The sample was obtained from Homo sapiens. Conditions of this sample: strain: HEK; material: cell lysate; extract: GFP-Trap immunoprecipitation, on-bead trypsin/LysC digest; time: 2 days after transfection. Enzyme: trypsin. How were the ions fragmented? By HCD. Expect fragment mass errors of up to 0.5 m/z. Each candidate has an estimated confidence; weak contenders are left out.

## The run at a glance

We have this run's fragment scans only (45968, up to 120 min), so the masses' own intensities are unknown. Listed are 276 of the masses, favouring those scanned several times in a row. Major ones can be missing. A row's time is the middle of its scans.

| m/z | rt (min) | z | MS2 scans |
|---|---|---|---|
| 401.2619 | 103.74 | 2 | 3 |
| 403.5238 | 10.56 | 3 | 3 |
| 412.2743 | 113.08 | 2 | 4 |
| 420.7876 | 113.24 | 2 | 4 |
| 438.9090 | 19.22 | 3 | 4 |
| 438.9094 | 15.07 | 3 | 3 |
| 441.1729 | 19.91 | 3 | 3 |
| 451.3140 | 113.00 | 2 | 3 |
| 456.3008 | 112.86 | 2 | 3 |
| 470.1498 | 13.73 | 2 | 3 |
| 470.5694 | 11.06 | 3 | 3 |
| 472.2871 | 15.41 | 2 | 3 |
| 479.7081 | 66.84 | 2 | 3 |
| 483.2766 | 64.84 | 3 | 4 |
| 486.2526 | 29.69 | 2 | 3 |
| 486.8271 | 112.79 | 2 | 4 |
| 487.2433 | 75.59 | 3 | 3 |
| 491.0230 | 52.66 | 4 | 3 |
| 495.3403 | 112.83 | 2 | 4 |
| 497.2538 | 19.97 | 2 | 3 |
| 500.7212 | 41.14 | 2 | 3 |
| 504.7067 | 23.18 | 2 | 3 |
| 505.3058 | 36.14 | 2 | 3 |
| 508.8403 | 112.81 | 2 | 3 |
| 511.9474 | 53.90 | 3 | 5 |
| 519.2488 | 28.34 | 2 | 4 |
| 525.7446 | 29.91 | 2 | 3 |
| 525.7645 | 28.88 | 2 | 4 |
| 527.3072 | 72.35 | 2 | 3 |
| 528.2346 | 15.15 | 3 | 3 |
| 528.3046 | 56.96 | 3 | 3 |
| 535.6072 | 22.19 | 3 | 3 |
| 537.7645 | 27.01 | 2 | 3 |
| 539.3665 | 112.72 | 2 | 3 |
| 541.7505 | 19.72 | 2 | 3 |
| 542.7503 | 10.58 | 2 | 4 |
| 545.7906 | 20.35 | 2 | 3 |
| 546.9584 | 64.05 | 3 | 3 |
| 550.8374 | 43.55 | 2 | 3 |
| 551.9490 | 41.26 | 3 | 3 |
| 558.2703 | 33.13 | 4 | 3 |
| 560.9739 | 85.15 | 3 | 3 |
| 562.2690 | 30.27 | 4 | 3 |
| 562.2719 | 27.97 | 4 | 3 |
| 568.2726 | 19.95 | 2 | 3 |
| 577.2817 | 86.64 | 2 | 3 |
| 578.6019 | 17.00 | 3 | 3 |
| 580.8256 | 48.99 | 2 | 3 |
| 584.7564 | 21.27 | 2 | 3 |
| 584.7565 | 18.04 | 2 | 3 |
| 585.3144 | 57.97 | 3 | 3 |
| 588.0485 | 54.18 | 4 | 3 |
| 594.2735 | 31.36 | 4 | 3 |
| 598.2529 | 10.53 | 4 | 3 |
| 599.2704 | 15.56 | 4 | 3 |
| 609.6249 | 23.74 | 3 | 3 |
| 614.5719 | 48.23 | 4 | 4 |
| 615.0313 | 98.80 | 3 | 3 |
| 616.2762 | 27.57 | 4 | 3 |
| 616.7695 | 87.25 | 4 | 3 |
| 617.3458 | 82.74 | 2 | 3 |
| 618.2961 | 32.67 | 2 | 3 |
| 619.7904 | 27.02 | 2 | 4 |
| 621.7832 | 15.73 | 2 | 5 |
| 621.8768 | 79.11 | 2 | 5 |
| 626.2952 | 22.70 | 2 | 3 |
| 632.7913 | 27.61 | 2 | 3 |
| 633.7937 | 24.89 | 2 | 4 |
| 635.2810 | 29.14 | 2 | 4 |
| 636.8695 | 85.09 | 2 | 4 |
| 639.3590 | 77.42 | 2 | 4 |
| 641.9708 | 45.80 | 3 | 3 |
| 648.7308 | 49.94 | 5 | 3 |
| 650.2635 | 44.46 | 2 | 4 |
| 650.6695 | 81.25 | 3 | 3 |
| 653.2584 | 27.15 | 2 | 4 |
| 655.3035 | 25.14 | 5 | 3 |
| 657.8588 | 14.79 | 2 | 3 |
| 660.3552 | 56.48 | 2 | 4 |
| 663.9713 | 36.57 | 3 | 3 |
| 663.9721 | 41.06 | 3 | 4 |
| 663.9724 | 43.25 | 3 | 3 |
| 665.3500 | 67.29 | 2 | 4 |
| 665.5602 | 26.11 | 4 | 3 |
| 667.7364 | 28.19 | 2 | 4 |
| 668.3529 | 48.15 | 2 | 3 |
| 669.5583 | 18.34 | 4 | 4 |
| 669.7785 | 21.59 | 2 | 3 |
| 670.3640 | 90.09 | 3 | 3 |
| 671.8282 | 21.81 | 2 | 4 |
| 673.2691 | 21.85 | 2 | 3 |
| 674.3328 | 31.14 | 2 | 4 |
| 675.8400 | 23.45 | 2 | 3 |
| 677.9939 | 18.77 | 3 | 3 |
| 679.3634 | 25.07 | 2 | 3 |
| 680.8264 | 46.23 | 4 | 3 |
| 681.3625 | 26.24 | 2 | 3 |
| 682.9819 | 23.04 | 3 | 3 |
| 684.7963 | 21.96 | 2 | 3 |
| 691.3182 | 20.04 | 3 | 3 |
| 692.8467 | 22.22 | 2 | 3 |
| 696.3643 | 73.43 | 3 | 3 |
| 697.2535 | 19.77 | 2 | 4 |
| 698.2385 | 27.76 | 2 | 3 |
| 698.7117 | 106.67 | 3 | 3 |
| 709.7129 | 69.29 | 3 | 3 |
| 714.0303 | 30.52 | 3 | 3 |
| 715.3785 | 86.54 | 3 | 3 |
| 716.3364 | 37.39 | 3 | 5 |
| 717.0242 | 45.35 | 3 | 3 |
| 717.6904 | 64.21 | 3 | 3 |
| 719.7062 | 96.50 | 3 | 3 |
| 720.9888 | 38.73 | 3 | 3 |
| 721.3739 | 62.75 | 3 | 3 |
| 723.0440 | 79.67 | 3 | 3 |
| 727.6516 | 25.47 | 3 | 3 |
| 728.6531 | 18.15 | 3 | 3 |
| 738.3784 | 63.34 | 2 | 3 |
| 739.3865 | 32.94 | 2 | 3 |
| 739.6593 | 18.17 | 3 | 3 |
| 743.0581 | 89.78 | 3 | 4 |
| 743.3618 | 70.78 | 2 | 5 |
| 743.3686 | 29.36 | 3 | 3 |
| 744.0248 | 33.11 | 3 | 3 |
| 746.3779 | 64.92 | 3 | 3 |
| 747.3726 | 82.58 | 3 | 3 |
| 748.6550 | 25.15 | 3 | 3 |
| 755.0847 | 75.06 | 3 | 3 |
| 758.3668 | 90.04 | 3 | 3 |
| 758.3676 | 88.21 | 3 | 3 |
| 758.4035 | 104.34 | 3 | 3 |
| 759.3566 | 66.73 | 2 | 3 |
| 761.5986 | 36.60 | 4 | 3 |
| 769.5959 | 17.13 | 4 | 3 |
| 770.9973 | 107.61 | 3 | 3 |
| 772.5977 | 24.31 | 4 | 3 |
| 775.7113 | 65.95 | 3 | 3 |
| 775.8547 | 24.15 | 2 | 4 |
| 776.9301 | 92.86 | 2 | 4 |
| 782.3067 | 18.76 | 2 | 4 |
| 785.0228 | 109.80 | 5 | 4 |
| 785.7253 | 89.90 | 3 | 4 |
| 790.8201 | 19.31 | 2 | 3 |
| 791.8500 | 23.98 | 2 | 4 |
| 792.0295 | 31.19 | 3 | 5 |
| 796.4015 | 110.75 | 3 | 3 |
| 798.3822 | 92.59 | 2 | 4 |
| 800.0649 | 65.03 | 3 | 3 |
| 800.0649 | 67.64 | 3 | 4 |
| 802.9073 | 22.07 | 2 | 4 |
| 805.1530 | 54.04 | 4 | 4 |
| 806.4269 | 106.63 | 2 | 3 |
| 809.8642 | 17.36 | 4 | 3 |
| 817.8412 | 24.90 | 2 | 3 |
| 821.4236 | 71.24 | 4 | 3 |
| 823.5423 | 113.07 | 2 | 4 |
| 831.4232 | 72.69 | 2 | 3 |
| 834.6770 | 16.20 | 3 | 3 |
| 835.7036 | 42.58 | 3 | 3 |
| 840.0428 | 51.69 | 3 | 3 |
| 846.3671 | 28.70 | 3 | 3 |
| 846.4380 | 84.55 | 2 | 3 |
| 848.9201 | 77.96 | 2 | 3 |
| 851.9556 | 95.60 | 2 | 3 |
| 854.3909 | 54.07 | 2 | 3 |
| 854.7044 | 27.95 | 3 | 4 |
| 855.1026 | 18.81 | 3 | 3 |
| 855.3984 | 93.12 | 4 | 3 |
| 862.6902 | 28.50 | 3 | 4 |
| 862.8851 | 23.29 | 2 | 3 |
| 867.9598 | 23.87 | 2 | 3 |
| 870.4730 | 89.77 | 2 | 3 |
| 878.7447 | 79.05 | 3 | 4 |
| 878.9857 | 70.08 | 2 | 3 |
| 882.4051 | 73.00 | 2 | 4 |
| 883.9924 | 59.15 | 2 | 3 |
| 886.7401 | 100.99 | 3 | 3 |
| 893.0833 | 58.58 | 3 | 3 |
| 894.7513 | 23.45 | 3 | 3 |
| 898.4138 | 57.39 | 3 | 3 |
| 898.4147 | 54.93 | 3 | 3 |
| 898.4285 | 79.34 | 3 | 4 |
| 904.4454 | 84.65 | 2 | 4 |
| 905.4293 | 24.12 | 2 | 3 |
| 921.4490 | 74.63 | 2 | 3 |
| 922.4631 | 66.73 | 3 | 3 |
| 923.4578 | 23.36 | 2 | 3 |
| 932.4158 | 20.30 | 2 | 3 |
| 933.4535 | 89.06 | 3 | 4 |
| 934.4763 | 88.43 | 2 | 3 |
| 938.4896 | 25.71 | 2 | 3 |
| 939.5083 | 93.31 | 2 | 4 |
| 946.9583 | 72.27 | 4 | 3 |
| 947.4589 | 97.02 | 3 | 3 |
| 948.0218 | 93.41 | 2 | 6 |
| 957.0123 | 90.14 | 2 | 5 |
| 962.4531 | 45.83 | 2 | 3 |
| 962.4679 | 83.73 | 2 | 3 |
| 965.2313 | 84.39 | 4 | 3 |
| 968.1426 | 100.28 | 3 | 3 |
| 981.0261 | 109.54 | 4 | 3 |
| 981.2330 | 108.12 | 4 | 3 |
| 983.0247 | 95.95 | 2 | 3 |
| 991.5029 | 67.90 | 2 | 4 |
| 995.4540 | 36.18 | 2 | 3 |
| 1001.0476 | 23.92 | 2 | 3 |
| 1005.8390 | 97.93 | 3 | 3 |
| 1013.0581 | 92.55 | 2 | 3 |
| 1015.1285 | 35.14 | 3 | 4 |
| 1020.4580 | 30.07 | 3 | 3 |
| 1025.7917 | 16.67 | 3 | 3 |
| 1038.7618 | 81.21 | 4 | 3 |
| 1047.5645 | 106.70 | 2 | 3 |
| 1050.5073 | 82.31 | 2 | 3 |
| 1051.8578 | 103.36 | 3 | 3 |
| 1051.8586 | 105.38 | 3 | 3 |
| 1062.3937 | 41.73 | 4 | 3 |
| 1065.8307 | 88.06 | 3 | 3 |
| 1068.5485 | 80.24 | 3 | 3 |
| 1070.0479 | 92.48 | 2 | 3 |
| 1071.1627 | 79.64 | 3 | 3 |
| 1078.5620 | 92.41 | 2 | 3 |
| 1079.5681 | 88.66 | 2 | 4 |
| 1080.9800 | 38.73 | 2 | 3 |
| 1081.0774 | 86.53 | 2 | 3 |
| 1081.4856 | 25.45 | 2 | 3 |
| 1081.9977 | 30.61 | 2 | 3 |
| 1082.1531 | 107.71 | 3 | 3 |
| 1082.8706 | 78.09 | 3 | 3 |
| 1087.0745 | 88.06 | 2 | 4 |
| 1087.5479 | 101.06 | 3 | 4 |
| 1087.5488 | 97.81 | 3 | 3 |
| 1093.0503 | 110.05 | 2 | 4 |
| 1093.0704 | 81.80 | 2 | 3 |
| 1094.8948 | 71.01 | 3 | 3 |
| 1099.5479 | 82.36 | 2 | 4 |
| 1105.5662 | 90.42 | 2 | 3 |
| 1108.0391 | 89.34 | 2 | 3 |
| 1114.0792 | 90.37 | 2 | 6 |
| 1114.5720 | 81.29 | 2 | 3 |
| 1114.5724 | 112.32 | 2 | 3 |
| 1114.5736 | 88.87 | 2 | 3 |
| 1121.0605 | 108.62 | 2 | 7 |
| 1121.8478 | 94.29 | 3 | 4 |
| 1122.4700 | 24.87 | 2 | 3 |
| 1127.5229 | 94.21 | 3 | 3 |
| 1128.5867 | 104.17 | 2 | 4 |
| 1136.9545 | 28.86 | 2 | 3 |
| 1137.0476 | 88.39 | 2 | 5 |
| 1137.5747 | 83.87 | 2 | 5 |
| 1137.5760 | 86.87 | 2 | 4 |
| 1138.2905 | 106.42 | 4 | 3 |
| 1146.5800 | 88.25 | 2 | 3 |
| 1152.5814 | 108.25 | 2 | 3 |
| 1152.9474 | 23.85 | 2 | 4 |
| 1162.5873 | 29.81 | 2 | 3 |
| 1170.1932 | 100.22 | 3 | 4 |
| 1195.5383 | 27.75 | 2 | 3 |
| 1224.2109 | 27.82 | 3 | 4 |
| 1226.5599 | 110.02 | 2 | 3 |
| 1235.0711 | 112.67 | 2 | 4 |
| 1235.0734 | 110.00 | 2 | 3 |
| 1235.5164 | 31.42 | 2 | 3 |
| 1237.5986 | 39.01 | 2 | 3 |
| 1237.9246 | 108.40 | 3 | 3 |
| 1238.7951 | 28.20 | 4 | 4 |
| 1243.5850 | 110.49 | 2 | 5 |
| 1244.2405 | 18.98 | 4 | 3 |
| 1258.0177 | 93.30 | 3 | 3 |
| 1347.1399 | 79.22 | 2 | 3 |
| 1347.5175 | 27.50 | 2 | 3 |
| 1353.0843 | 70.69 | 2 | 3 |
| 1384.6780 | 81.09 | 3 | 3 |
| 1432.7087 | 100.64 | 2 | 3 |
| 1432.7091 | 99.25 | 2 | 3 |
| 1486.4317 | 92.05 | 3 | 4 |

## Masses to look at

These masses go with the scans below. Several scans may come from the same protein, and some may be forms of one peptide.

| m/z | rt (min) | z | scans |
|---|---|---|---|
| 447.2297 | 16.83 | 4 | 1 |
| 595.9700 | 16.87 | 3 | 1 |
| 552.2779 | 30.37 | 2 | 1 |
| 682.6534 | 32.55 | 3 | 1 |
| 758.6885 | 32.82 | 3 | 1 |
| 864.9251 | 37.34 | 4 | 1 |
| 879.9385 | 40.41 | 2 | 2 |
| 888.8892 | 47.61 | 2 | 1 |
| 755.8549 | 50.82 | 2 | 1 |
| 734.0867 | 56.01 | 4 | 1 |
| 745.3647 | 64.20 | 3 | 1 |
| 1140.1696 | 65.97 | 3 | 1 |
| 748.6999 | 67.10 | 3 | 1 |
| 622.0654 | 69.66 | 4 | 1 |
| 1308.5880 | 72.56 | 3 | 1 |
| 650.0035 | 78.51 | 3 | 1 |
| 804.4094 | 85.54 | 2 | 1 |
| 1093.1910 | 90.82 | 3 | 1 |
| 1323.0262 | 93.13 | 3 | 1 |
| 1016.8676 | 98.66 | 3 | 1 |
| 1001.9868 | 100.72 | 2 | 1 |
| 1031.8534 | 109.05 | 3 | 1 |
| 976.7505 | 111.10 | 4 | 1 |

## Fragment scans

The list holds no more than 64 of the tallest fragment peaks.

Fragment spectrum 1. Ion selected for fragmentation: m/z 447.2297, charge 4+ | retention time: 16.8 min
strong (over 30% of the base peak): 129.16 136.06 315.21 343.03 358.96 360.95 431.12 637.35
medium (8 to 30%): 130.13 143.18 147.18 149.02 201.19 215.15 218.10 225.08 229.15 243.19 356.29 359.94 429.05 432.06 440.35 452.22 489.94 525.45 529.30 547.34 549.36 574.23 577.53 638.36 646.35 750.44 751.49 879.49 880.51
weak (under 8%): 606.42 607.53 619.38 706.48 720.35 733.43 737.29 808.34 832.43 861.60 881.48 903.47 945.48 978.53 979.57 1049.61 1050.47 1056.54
Potential peptides:
  LENCNYAVELGKHPAK: 90%
Protein: Plastin-3 (PLS3, P13797)
Assigned peaks: 147.18 = y1 | 218.10 = y2 | 315.21 = y3 | 452.22 = y4 | 637.35 = y6 | 750.44 = y7 | 879.49 = y8 | 440.35 = y8^2 | 978.53 = y9 | 489.94 = y9^2 | 1049.61 = y10 | 525.45 = y10^2 | 243.19 = b2 | 574.23 = b5 | 737.29 = b6 | 808.34 = b7 | 547.34 = b15^3 | 129.16 = y1-H2O | 201.19 = y2-NH3 | 619.38 = y6-H2O | 733.43 = y7-NH3 | 706.48 = y13-H2O^2 | 225.08 = b2-H2O | 720.35 = b6-NH3 | 215.15 = a2 | 136.06 = immonium Y | 638.36 = y6 isotope | 751.49 = y7 isotope | 880.51 = y8 isotope | 979.57 = y9 isotope

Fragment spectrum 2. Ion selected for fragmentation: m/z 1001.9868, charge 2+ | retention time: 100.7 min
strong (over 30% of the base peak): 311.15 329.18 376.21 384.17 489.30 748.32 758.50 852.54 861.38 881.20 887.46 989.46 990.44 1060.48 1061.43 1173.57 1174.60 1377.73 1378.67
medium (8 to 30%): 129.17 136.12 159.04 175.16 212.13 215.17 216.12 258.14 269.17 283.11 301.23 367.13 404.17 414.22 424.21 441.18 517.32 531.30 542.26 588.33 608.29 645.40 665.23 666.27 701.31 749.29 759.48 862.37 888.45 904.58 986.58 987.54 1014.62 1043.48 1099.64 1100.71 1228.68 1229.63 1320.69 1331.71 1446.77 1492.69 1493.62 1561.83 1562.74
Potential peptides:
  EIGPNDGFLAQLCQLNDR: 90%
Protein: Dual specificity protein phosphatase 3 (DUSP3, P51452)
Assigned peaks: 175.16 = y1 | 404.17 = y3 | 517.32 = y4 | 645.40 = y5 | 748.32 = y6 | 861.38 = y7 | 989.46 = y8 | 1060.48 = y9 | 1173.57 = y10 | 1320.69 = y11 | 1377.73 = y12 | 1492.69 = y13 | 852.54 = y15^2 | 881.20 = y16^2 | 1014.62 = b10 | 1043.48 = y9-NH3 | 283.11 = b3-NH3 | 608.29 = b6-H2O | 665.23 = b7-H2O | 215.17 = a2 | 749.29 = y6 isotope | 862.37 = y7 isotope | 990.44 = y8 isotope | 1061.43 = y9 isotope | 1174.60 = y10 isotope | 1378.67 = y12 isotope | 1493.62 = y13 isotope

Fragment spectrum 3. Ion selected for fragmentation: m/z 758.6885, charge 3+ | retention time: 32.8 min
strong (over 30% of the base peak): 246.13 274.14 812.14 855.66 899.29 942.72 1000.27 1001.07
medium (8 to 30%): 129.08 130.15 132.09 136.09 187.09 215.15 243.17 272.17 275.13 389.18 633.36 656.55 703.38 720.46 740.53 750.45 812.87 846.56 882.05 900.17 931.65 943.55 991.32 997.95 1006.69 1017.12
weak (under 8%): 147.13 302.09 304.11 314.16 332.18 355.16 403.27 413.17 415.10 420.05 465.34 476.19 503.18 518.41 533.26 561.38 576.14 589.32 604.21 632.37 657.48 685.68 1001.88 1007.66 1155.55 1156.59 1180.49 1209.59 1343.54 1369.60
Potential peptides:
  NCGQTVHDEVANKQTMEELK: 90%
Protein: Hepatocyte growth factor-regulated tyrosine kinase substrate (HGS, O14964)
Assigned peaks: 147.13 = y1 | 389.18 = y3 | 518.41 = y4 | 750.45 = y6 | 1006.69 = y8 | 1000.27 = y17^2 | 403.27 = b4 | 740.53 = b7 | 855.66 = b8 | 243.17 = y2-NH3 | 632.37 = y5-NH3 | 476.19 = a5 | 1007.66 = y8 isotope

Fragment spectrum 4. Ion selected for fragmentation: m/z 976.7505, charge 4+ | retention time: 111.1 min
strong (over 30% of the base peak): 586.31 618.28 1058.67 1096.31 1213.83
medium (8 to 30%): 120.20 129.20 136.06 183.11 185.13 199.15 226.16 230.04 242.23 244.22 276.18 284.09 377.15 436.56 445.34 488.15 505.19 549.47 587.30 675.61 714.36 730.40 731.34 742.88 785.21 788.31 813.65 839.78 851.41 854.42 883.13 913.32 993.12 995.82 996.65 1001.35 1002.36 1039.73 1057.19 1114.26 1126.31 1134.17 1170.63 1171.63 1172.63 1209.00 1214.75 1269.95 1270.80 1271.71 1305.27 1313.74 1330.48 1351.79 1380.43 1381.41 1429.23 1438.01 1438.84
Potential peptides:
  NDFQLIGIQDGYLSLLQDSGEVREDLRLPEGDLGK with an M+1 precursor: 85%
Protein: Eukaryotic translation initiation factor 5A-1 (EIF5A, P63241)
Assigned peaks: 549.47 = y10^2 | 993.12 = y18^2 | 1057.19 = y19^2 | 742.88 = y20^3 | 1213.83 = y22^2 | 1351.79 = y24^2 | 1380.43 = y25^2 | 1438.01 = y26^2 | 1058.67 = y29^3 | 230.04 = b2 | 377.15 = b3 | 505.19 = b4 | 788.31 = b7 | 488.15 = b4-NH3 | 714.36 = b6-NH3 | 618.28 = y6 or b5 | 1096.31 = y30^3 or b29^3 | 120.20 = immonium F | 136.06 = immonium Y

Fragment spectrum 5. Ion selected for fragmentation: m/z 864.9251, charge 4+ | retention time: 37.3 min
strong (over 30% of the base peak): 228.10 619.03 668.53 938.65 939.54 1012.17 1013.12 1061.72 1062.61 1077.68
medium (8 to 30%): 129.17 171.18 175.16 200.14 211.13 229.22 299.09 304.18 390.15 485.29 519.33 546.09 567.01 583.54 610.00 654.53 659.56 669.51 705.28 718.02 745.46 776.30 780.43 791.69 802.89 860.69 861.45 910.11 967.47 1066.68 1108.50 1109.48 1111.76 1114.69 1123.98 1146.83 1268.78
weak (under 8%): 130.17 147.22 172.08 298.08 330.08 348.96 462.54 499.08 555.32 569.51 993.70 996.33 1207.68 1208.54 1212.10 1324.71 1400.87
Potential peptides:
  VQATEKHQDQAVVFGVDDNQDYNRPVINEK: 99%
Protein: a variant or close relative of Centrosomal protein of 170 kDa (CEP170, Q5SW79)
Assigned peaks: 147.22 = y1 | 390.15 = y3 | 567.01 = y9^2 | 745.46 = y12^2 | 802.89 = y13^2 | 910.11 = y15^2 | 938.65 = y16^2 | 1012.17 = y17^2 | 1061.72 = y18^2 | 1146.83 = y20^2 | 1400.87 = y24^2 | 1077.68 = y28^3 | 228.10 = b2 | 299.09 = b3 | 519.33 = b9^2 | 583.54 = b10^2 | 619.03 = b11^2 | 668.53 = b12^2 | 718.02 = b13^2 | 791.69 = b14^2 | 129.17 = y1-H2O | 211.13 = b2-NH3 | 776.30 = b7-H2O | 200.14 = a2 | 485.29 = y4-H2O or y8^2

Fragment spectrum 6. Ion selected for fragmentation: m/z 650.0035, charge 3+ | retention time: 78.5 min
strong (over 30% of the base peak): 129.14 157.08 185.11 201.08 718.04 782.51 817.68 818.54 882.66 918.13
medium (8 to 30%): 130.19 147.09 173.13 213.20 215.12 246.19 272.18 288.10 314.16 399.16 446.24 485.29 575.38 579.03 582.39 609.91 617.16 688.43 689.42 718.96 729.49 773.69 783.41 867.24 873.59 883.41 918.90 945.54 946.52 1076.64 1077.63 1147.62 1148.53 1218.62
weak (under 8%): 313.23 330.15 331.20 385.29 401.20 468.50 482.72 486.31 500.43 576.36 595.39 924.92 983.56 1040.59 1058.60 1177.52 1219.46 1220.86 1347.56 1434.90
Potential peptides:
  LAEAESEAAMKEIESIVK: 99%
Protein: Iron-sulfur cluster co-chaperone protein HscB (HSCB, Q8IWL3)
Assigned peaks: 147.09 = y1 | 246.19 = y2 | 446.24 = y4 | 575.38 = y5 | 288.10 = y5^2 | 688.43 = y6 | 945.54 = y8 | 1076.64 = y9 | 1147.62 = y10 | 1218.62 = y11 | 609.91 = y11^2 | 1347.56 = y12 | 1434.90 = y13 | 718.04 = y13^2 | 782.51 = y14^2 | 882.66 = y16^2 | 918.13 = y17^2 | 185.11 = b2 | 314.16 = b3 | 385.29 = b4 | 129.14 = y1-H2O | 1058.60 = y9-H2O | 873.59 = y16-H2O^2 | 157.08 = a2 | 817.68 = y15^2 or y7 | 946.52 = y8 isotope | 1077.63 = y9 isotope | 1148.53 = y10 isotope | 1219.46 = y11 isotope

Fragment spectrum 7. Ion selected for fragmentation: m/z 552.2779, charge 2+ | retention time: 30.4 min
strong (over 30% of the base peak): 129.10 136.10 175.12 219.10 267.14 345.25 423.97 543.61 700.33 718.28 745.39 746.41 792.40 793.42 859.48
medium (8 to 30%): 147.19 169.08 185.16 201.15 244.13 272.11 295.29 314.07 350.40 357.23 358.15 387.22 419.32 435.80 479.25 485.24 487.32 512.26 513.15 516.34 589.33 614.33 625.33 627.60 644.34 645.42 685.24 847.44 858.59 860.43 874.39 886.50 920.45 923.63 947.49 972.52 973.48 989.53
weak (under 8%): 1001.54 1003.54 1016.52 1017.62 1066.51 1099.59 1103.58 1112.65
Potential peptides:
  RSPEEFNPK: 30%
Protein: TBC1 domain family member 9 (TBC1D9, Q6ZT07), if the peptide is right
Assigned peaks: 147.19 = y1 | 947.49 = y8 | 746.41 = b6 | 479.25 = b8^2 | 129.10 = a1 | 244.13 = y2 or b2 | 860.43 = y7 or b7 | 543.61 = p-H2O^2

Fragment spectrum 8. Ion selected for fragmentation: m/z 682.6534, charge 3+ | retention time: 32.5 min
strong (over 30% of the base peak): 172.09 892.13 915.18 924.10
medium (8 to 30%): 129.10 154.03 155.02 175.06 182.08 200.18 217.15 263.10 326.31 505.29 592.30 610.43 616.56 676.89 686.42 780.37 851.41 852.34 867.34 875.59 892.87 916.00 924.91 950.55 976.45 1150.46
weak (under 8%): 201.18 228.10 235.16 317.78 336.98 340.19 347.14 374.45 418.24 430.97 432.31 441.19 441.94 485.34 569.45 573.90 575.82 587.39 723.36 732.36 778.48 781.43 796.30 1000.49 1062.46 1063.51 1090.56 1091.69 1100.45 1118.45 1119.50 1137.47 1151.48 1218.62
Potential peptides: none found

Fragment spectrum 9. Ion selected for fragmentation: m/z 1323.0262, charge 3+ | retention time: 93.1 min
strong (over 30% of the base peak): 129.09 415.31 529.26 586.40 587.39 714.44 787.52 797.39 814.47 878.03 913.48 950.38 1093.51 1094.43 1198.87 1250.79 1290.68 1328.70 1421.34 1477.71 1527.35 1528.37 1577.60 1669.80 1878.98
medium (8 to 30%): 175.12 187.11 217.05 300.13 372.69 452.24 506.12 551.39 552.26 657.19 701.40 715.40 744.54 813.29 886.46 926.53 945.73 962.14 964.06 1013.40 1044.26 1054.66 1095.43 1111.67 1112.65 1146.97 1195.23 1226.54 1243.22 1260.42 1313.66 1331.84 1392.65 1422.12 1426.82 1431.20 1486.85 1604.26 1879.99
Potential peptides:
  GELESNLAVVNGANISVIQHESPADVQTPLIIQPEQR with an M+1 precursor: 90%
Protein: Dual E2 ubiquitin-conjugating enzyme/E3 ubiquitin-protein ligase BIRC6 (BIRC6, Q9NR09)
Assigned peaks: 175.12 = y1 | 529.26 = y4 | 657.19 = y5 | 1243.22 = y22^2 | 1392.65 = y25^2 | 1477.71 = y27^2 | 1527.35 = y28^2 | 187.11 = b2 | 300.13 = b3 | 814.47 = b8 | 913.48 = b9 | 797.39 = b8-NH3 | 1313.66 = b26-H2O^2 | 1226.54 = a13 | 1093.51 = y9 or y19^2

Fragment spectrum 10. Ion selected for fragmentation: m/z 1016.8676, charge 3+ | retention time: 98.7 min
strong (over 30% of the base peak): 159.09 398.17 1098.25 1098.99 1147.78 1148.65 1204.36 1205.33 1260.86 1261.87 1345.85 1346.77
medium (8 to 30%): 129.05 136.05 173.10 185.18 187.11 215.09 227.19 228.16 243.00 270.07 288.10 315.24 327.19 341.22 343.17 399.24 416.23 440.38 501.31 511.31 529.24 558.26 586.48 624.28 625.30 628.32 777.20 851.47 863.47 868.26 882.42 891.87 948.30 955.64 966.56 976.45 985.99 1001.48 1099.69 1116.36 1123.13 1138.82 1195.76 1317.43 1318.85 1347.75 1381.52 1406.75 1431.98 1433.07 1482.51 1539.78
Potential peptides:
  SVTAGIIIVGDEILKGHTQDTNTFFLCR: 90%
Protein: FAD synthase (FLAD1, Q8NFF5)
Assigned peaks: 343.17 = y5^2 | 1001.48 = y8 | 1539.78 = y13 | 1098.25 = y19^2 | 1147.78 = y20^2 | 1204.36 = y21^2 | 1260.86 = y22^2 | 1317.43 = y23^2 | 1345.85 = y24^2 | 1381.52 = y25^2 | 1431.98 = y26^2 | 187.11 = b2 | 288.10 = b3 | 416.23 = b5 | 529.24 = b6 | 1138.82 = y20-H2O^2 | 341.22 = b4-H2O | 398.17 = b5-H2O | 511.31 = b6-H2O | 1123.13 = b22-H2O^2 | 159.09 = a2 | 270.07 = b3-H2O or y4^2 | 501.31 = a6 or y8^2 | 399.24 = b5-H2O isotope

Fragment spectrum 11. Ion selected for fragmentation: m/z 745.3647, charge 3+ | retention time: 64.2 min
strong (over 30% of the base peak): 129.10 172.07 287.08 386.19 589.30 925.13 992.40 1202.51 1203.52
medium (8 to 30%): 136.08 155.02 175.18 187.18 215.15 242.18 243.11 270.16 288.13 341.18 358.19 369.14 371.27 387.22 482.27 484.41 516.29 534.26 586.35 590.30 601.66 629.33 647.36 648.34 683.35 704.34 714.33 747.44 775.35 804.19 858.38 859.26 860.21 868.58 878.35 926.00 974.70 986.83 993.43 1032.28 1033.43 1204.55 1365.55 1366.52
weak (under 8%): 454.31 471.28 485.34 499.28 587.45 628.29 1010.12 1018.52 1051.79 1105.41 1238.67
Potential peptides:
  NGDVIELKYPLNCADPTSER: 90%
Protein: Tyrosine-protein phosphatase non-receptor type 11 (PTPN11, Q06124)
Assigned peaks: 175.18 = y1 | 589.30 = y5 | 704.34 = y6 | 775.35 = y7 | 878.35 = y8 | 992.40 = y9 | 1105.41 = y10 | 1202.51 = y11 | 601.66 = y11^2 | 1365.55 = y12 | 683.35 = y12^2 | 747.44 = y13^2 | 804.19 = y14^2 | 868.58 = y15^2 | 925.13 = y16^2 | 974.70 = y17^2 | 1032.28 = y18^2 | 172.07 = b2 | 287.08 = b3 | 386.19 = b4 | 499.28 = b5 | 628.29 = b6 | 155.02 = b2-NH3 | 270.16 = b3-NH3 | 369.14 = b4-NH3 | 482.27 = b5-NH3 | 358.19 = a4 | 471.28 = a5 | 136.08 = immonium Y | 387.22 = b4 isotope | 590.30 = y5 isotope | 993.43 = y9 isotope | 1203.52 = y11 isotope | 1366.52 = y12 isotope

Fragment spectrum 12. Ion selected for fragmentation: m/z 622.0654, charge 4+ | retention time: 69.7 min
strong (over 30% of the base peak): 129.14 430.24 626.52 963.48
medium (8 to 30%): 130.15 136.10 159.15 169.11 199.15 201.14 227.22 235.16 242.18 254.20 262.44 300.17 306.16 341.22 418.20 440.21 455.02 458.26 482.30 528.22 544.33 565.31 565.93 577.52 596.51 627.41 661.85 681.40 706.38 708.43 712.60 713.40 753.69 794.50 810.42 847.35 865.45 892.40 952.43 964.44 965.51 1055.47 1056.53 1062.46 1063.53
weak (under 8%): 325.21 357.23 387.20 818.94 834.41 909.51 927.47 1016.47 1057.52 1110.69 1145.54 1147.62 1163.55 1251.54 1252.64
Potential peptides:
  KVWYEWAVTAPVCSAIHNPTGR: 90%
Protein: Protein arginine N-methyltransferase 5 (PRMT5, O14744)
Assigned peaks: 430.24 = y4 | 544.33 = y5 | 681.40 = y6 | 341.22 = y6^2 | 794.50 = y7 | 865.45 = y8 | 952.43 = y9 | 1055.47 = y10 | 1251.54 = y12 | 626.52 = y12^2 | 418.20 = y12^3 | 661.85 = y13^2 | 712.60 = y14^2 | 706.38 = b5 | 892.40 = b6 | 963.48 = b7 | 482.30 = b7^2 | 1062.46 = b8 | 1163.55 = b9 | 1145.54 = b9-H2O | 753.69 = y20^3 or y15-NH3^2 | 136.10 = immonium Y | 159.15 = immonium W | 964.44 = b7 isotope | 1056.53 = y10 isotope | 1063.53 = b8 isotope | 1252.64 = y12 isotope

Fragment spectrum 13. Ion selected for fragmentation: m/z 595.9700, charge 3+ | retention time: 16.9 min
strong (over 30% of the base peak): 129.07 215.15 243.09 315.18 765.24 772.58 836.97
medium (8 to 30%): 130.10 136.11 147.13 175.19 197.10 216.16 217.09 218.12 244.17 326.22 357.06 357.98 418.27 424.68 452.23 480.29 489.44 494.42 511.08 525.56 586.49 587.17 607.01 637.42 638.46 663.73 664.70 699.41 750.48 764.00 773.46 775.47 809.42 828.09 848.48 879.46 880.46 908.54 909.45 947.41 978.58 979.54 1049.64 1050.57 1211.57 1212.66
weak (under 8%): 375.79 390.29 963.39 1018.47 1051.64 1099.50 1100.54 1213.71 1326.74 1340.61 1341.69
The same neutral mass as scan 1, at another charge and at about the same time. Shared peaks include scan 1's y3, y4, y6, y7, y8, y9, y10 and y10^2.
Potential peptides:
  LENCNYAVELGKHPAK: 90%
Protein: Plastin-3 (PLS3, P13797)
Assigned peaks: 147.13 = y1 | 218.12 = y2 | 315.18 = y3 | 452.23 = y4 | 637.42 = y6 | 750.48 = y7 | 375.79 = y7^2 | 879.46 = y8 | 978.58 = y9 | 1049.64 = y10 | 525.56 = y10^2 | 1212.66 = y11 | 607.01 = y11^2 | 1326.74 = y12 | 663.73 = y12^2 | 772.58 = y14^2 | 836.97 = y15^2 | 243.09 = b2 | 357.06 = b3 | 129.07 = y1-H2O | 1018.47 = b9-H2O | 215.15 = a2 | 136.11 = immonium Y | 638.46 = y6 isotope | 979.54 = y9 isotope | 1050.57 = y10 isotope | 1213.71 = y11 isotope

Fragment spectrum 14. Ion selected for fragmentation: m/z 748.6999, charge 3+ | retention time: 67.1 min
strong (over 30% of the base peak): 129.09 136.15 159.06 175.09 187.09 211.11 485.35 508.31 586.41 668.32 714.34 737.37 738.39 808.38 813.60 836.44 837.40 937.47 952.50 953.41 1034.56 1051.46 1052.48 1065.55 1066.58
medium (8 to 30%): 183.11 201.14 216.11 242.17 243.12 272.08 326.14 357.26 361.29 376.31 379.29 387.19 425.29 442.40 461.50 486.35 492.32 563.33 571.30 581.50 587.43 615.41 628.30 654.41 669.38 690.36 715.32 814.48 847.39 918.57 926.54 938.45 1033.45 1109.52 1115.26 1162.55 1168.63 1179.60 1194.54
Potential peptides:
  KSYIATQGCLQNTVNDFWR: 90%
Protein: Tyrosine-protein phosphatase non-receptor type 11 (PTPN11, Q06124)
Assigned peaks: 175.09 = y1 | 361.29 = y2 | 508.31 = y3 | 737.37 = y5 | 836.44 = y6 | 937.47 = y7 | 1051.46 = y8 | 1179.60 = y9 | 216.11 = b2 | 379.29 = b3 | 492.32 = b4 | 563.33 = b5 | 425.29 = b8^2 | 952.50 = b9 | 1065.55 = b10 | 654.41 = b12^2 | 1033.45 = y8-H2O | 1162.55 = y9-NH3 | 581.50 = y9-H2O^2 | 136.15 = immonium Y | 159.06 = immonium W | 738.39 = y5 isotope | 938.45 = y7 isotope | 953.41 = b9 isotope | 1052.48 = y8 isotope

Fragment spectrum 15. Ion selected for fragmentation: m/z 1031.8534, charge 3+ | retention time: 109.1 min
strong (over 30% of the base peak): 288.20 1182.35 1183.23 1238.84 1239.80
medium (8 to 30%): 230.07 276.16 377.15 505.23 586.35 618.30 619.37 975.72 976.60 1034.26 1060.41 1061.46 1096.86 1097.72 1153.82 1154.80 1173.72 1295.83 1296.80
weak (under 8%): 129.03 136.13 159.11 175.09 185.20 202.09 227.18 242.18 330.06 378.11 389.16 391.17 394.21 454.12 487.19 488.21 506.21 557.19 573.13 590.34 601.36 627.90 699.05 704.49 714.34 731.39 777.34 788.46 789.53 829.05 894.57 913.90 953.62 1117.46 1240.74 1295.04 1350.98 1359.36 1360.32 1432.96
Potential peptides:
  NDFQLIGIQDGYLSLLQDSGEVREDLR: 99%
Protein: Eukaryotic translation initiation factor 5A-1 (EIF5A, P63241)
Assigned peaks: 175.09 = y1 | 288.20 = y2 | 394.21 = y6^2 | 1060.41 = y9 | 975.72 = y17^2 | 1096.86 = y19^2 | 1153.82 = y20^2 | 1182.35 = y21^2 | 1238.84 = y22^2 | 1359.36 = y24^2 | 1432.96 = y25^2 | 230.07 = b2 | 377.15 = b3 | 505.23 = b4 | 618.30 = b5 | 731.39 = b6 | 788.46 = b7 | 1061.46 = b19^2 | 488.21 = b4-NH3 | 714.34 = b6-NH3 | 136.13 = immonium Y | 378.11 = b3 isotope | 506.21 = b4 isotope | 619.37 = b5 isotope

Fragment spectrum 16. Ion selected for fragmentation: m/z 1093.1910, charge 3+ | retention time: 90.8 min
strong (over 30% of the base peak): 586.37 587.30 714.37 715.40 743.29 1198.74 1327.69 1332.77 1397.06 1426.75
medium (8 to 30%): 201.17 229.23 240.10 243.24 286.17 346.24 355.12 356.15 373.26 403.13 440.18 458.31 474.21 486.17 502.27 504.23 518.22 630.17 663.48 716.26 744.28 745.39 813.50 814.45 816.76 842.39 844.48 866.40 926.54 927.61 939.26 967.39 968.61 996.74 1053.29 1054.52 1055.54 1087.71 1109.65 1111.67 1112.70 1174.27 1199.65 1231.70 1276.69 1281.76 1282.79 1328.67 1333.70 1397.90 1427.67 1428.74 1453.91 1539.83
Potential peptides:
  LDGSLETTNEILDSASHDCPLVTQTYGAAAGK: 90%
Protein: WD repeat domain phosphoinositide-interacting protein 2 (WIPI2, Q9Y4P8)
Assigned peaks: 346.24 = y4 | 474.21 = y6 | 866.40 = y9 | 967.39 = y10 | 1276.69 = y13 | 816.76 = y16^2 | 939.26 = y19^2 | 996.74 = y20^2 | 1053.29 = y21^2 | 1109.65 = y22^2 | 1174.27 = y23^2 | 1281.76 = y25^2 | 1397.06 = y27^2 | 229.23 = b2 | 286.17 = b3 | 373.26 = b4 | 486.17 = b5 | 355.12 = b4-H2O | 201.17 = a2 | 458.31 = a5

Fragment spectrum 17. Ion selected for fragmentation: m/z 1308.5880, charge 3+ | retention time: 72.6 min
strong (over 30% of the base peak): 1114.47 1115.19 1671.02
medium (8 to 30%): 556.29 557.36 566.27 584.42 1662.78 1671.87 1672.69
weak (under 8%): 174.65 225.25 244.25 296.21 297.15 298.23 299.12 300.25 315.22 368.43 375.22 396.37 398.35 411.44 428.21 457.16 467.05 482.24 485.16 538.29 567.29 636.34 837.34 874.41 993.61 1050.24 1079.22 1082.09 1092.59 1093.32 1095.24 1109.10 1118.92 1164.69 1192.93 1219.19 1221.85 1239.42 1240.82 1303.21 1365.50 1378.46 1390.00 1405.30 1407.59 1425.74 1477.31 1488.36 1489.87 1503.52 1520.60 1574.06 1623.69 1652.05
Potential peptides:
  AGLGEGVPPGNYGNYGYANSGYSACEEENERLTESLR: 90%
Protein: BET1 homolog (BET1, O15155)
Assigned peaks: 375.22 = y3 | 874.41 = y7 | 993.61 = y17^2 | 1488.36 = y26^2 | 1671.02 = y30^2 | 299.12 = b4 | 428.21 = b5 | 485.16 = b6 | 584.42 = b7 | 1503.52 = b16 | 566.27 = b7-H2O | 556.29 = a7 | 1114.47 = y30^3 or b23-H2O^2 | 567.29 = b7-H2O isotope

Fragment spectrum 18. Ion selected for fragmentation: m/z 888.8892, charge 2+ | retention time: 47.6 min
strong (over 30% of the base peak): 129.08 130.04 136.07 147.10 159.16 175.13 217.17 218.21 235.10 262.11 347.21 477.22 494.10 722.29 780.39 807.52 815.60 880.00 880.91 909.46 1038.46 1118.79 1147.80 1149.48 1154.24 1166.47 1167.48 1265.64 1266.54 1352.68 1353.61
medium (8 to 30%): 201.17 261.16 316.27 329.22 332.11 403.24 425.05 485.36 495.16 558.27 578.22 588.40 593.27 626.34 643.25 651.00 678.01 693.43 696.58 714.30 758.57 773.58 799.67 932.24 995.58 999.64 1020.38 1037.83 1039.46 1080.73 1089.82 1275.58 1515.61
Potential peptides:
  FNYSVQEESDTCLGGK: 90%
Protein: BRCA2 and CDKN1A-interacting protein (BCCIP, Q9P287)
Assigned peaks: 147.10 = y1 | 261.16 = y3 | 477.22 = y5 | 578.22 = y6 | 693.43 = y7 | 780.39 = y8 | 909.46 = y9 | 1038.46 = y10 | 1166.47 = y11 | 1265.64 = y12 | 1352.68 = y13 | 1515.61 = y14 | 758.57 = y14^2 | 815.60 = y15^2 | 262.11 = b2 | 129.08 = y1-H2O | 1020.38 = y10-H2O | 593.27 = b5-H2O | 722.29 = b6-NH3 | 880.00 = p-H2O^2 | 136.07 = immonium Y | 1039.46 = y10 isotope | 1167.48 = y11 isotope | 1266.54 = y12 isotope | 1353.61 = y13 isotope

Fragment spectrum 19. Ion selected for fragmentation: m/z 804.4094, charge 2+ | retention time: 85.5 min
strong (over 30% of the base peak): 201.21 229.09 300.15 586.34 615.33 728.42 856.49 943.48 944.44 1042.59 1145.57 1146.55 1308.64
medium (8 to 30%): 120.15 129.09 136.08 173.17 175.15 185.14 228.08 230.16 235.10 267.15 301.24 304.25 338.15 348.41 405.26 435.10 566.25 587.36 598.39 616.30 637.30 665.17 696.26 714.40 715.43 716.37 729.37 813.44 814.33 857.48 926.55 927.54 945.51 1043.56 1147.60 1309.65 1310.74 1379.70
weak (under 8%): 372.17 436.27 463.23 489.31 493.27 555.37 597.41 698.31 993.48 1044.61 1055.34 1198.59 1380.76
Potential peptides:
  DLAYCVSQLPLTER: 90%
Protein: Condensin complex subunit 1 (NCAPD2, Q15021)
Assigned peaks: 175.15 = y1 | 304.25 = y2 | 405.26 = y3 | 615.33 = y5 | 728.42 = y6 | 856.49 = y7 | 943.48 = y8 | 1042.59 = y9 | 1145.57 = y10 | 1308.64 = y11 | 1379.70 = y12 | 229.09 = b2 | 300.15 = b3 | 463.23 = b4 | 566.25 = b5 | 665.17 = b6 | 993.48 = b9 | 597.41 = y5-H2O | 598.39 = y5-NH3 | 926.55 = y8-NH3 | 201.21 = a2 | 637.30 = a6 | 136.08 = immonium Y | 616.30 = y5 isotope | 729.37 = y6 isotope | 857.48 = y7 isotope | 927.54 = y8-NH3 isotope | 944.44 = y8 isotope | 1043.56 = y9 isotope | 1146.55 = y10 isotope | 1309.65 = y11 isotope | 1380.76 = y12 isotope

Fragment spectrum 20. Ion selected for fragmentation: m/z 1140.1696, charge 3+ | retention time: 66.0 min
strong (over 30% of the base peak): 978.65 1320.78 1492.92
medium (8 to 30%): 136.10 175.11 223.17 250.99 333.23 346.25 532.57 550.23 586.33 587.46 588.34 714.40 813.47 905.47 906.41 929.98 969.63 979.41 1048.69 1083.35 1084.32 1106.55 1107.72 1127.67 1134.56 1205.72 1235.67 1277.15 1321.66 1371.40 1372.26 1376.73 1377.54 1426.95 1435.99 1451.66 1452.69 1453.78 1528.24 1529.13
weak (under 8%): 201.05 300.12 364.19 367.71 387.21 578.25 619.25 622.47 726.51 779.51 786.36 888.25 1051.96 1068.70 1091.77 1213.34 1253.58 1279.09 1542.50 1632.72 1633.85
Potential peptides:
  YSLADQTSGDQSPLPPCT[-18.0106]PTPPCAEM[+15.9949]REDSAR: 15%
  YSLADQTSGDQSPLPPCTPT[-18.0106]PPCAEM[+15.9949]REDSAR: 15%
  YSLADQTSGDQSPLPPCTPTPPCAEM[+15.9949]RED[-18.0106]SAR: 5%
Positional isomers that this scan does not fully resolve.
Protein: Tyrosine-protein phosphatase non-receptor type 11 (PTPN11, Q06124), if the peptide is right
Assigned peaks for the leading candidate: 175.11 = y1 | 333.23 = y3 | 929.98 = y17^2 | 978.65 = y18^2 | 1083.35 = y20^2 | 1277.15 = y24^2 | 1320.78 = y25^2 | 1371.40 = y26^2 | 1492.92 = y28^2 | 1528.24 = y29^2 | 250.99 = b2 | 364.19 = b3 | 550.23 = b5 | 779.51 = b7 | 1253.58 = b12 | 1205.72 = b24^2 | 969.63 = y18-H2O^2 | 346.25 = b3-H2O | 905.47 = b9-H2O | 223.17 = a2 | 1134.56 = p-H2O^3 | 136.10 = immonium Y

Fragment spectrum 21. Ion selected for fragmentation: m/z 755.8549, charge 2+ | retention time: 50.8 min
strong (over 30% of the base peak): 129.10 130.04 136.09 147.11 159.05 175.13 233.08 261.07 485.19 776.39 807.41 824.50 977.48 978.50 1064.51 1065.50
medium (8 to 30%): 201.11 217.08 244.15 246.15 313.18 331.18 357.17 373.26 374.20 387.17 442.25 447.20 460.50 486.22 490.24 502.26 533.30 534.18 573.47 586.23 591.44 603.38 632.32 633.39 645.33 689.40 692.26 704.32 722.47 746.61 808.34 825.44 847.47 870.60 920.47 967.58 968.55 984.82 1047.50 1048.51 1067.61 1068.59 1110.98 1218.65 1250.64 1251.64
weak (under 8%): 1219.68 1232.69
Potential peptides:
  MEWSGICTTQQVK: 90%
Protein: General transcription factor 3C polypeptide 4 (GTF3C4, Q9UKN8)
Assigned peaks: 147.11 = y1 | 246.15 = y2 | 374.20 = y3 | 502.26 = y4 | 603.38 = y5 | 807.41 = y7 | 920.47 = y8 | 977.48 = y9 | 1064.51 = y10 | 1250.64 = y11 | 261.07 = b2 | 447.20 = b3 | 534.18 = b4 | 129.10 = y1-H2O | 357.17 = y3-NH3 | 1047.50 = y10-NH3 | 1232.69 = y11-H2O | 233.08 = a2 | 704.32 = b6 or y6 | 159.05 = immonium W | 808.34 = y7 isotope | 978.50 = y9 isotope | 1065.50 = y10 isotope

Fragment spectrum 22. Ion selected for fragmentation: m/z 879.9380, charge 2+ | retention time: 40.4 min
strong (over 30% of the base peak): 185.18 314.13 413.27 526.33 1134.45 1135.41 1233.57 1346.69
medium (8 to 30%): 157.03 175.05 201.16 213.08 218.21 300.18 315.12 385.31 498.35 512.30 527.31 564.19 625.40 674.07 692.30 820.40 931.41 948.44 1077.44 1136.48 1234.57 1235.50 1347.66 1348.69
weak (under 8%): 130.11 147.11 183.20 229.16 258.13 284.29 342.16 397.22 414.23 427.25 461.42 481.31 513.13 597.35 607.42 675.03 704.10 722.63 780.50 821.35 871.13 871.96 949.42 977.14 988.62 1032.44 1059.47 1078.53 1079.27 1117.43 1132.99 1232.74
Potential peptides:
  LAEVLVGEQQQCQDAK: 90%
Protein: HAUS augmin-like complex subunit 4 (HAUS4, Q9H6D7)
Assigned peaks: 147.11 = y1 | 218.21 = y2 | 564.19 = y5 | 692.30 = y6 | 820.40 = y7 | 948.44 = y8 | 1077.44 = y9 | 1134.45 = y10 | 1233.57 = y11 | 1346.69 = y12 | 674.07 = y12^2 | 185.18 = b2 | 314.13 = b3 | 413.27 = b4 | 526.33 = b5 | 625.40 = b6 | 130.11 = y1-NH3 | 201.16 = y2-NH3 | 931.41 = y8-NH3 | 1059.47 = y9-H2O | 1117.43 = y10-NH3 | 607.42 = b6-H2O | 157.03 = a2 | 385.31 = a4 | 498.35 = a5 | 597.35 = a6 | 871.13 = p-H2O^2 | 414.23 = b4 isotope | 527.31 = b5 isotope | 821.35 = y7 isotope | 949.42 = y8 isotope | 1078.53 = y9 isotope | 1135.41 = y10 isotope | 1234.57 = y11 isotope | 1347.66 = y12 isotope

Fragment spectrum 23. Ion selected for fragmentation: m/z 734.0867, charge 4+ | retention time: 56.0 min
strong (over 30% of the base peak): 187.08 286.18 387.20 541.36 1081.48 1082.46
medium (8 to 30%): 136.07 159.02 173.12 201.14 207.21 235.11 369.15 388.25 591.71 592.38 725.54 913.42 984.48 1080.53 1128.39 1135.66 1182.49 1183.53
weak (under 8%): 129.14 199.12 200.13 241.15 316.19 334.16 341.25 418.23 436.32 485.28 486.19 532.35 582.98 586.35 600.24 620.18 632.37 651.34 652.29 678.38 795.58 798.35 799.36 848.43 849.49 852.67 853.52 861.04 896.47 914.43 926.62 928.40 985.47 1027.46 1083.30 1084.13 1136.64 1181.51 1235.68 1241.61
Potential peptides:
  AYVESICSNNFDSFLHETHENKYGK with an M+1 precursor: 90%
Protein: Zinc finger CCCH-type antiviral protein 1 (ZC3HAV1, Q7Z2W4)
Assigned peaks: 678.38 = y11^2 | 795.58 = y13^2 | 926.62 = y15^2 | 1084.13 = y18^2 | 1135.66 = y19^2 | 1235.68 = y21^2 | 235.11 = b2 | 334.16 = b3 | 1081.48 = b10 | 541.36 = b10^2 | 129.14 = y1-H2O | 187.08 = y2-NH3 | 592.38 = y5-NH3 | 316.19 = b3-H2O | 207.21 = a2 | 136.07 = immonium Y | 1082.46 = b10 isotope

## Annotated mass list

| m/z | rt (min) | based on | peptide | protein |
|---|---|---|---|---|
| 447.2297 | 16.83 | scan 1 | LENCNYAVELGKHPAK | PLS3 |
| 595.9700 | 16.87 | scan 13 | LENCNYAVELGKHPAK | PLS3 |
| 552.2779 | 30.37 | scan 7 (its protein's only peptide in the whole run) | RSPEEFNPK (only a guess) | TBC1D9, if the peptide is right (rests on one peptide) |
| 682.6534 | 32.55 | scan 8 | unassigned | - |
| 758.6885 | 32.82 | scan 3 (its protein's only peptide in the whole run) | NCGQTVHDEVANKQTMEELK | HGS (rests on one peptide) |
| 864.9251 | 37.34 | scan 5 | VQATEKHQDQAVVFGVDDNQDYNRPVINEK | a variant or close relative of CEP170 |
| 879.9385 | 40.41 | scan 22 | LAEVLVGEQQQCQDAK | HAUS4 |
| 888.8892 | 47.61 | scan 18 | FNYSVQEESDTCLGGK | BCCIP |
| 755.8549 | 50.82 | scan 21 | MEWSGICTTQQVK | GTF3C4 |
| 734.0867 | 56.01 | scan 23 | AYVESICSNNFDSFLHETHENKYGK with an M+1 precursor | ZC3HAV1 |
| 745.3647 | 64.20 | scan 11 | NGDVIELKYPLNCADPTSER | PTPN11 |
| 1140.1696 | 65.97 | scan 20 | YSLADQTSGDQSPLPPCT[-18.0106]PTPPCAEM[+15.9949]REDSAR (only a guess) | PTPN11, if the peptide is right |
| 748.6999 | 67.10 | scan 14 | KSYIATQGCLQNTVNDFWR | PTPN11 |
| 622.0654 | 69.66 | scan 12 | KVWYEWAVTAPVCSAIHNPTGR | PRMT5 |
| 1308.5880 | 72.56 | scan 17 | AGLGEGVPPGNYGNYGYANSGYSACEEENERLTESLR | BET1 |
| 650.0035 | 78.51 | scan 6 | LAEAESEAAMKEIESIVK | HSCB |
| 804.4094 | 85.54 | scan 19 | DLAYCVSQLPLTER | NCAPD2 |
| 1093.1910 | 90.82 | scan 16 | LDGSLETTNEILDSASHDCPLVTQTYGAAAGK | WIPI2 |
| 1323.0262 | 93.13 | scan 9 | GELESNLAVVNGANISVIQHESPADVQTPLIIQPEQR with an M+1 precursor | BIRC6 |
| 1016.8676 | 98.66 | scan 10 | SVTAGIIIVGDEILKGHTQDTNTFFLCR | FLAD1 |
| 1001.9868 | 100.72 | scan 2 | EIGPNDGFLAQLCQLNDR | DUSP3 |
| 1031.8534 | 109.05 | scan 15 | NDFQLIGIQDGYLSLLQDSGEVREDLR | EIF5A |
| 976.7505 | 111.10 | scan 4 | NDFQLIGIQDGYLSLLQDSGEVREDLRLPEGDLGK with an M+1 precursor | EIF5A |

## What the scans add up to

- Scans 4 and 15: 2 peptides of Eukaryotic translation initiation factor 5A-1 (EIF5A, P63241). These scans cover residues 87-121 of its 154 residues.
- Scans 11 and 14: 2 peptides of Tyrosine-protein phosphatase non-receptor type 11 (PTPN11, Q06124). These scans cover residues 92-111 and 325-343 of its 593 residues. Scan 20 may belong here too.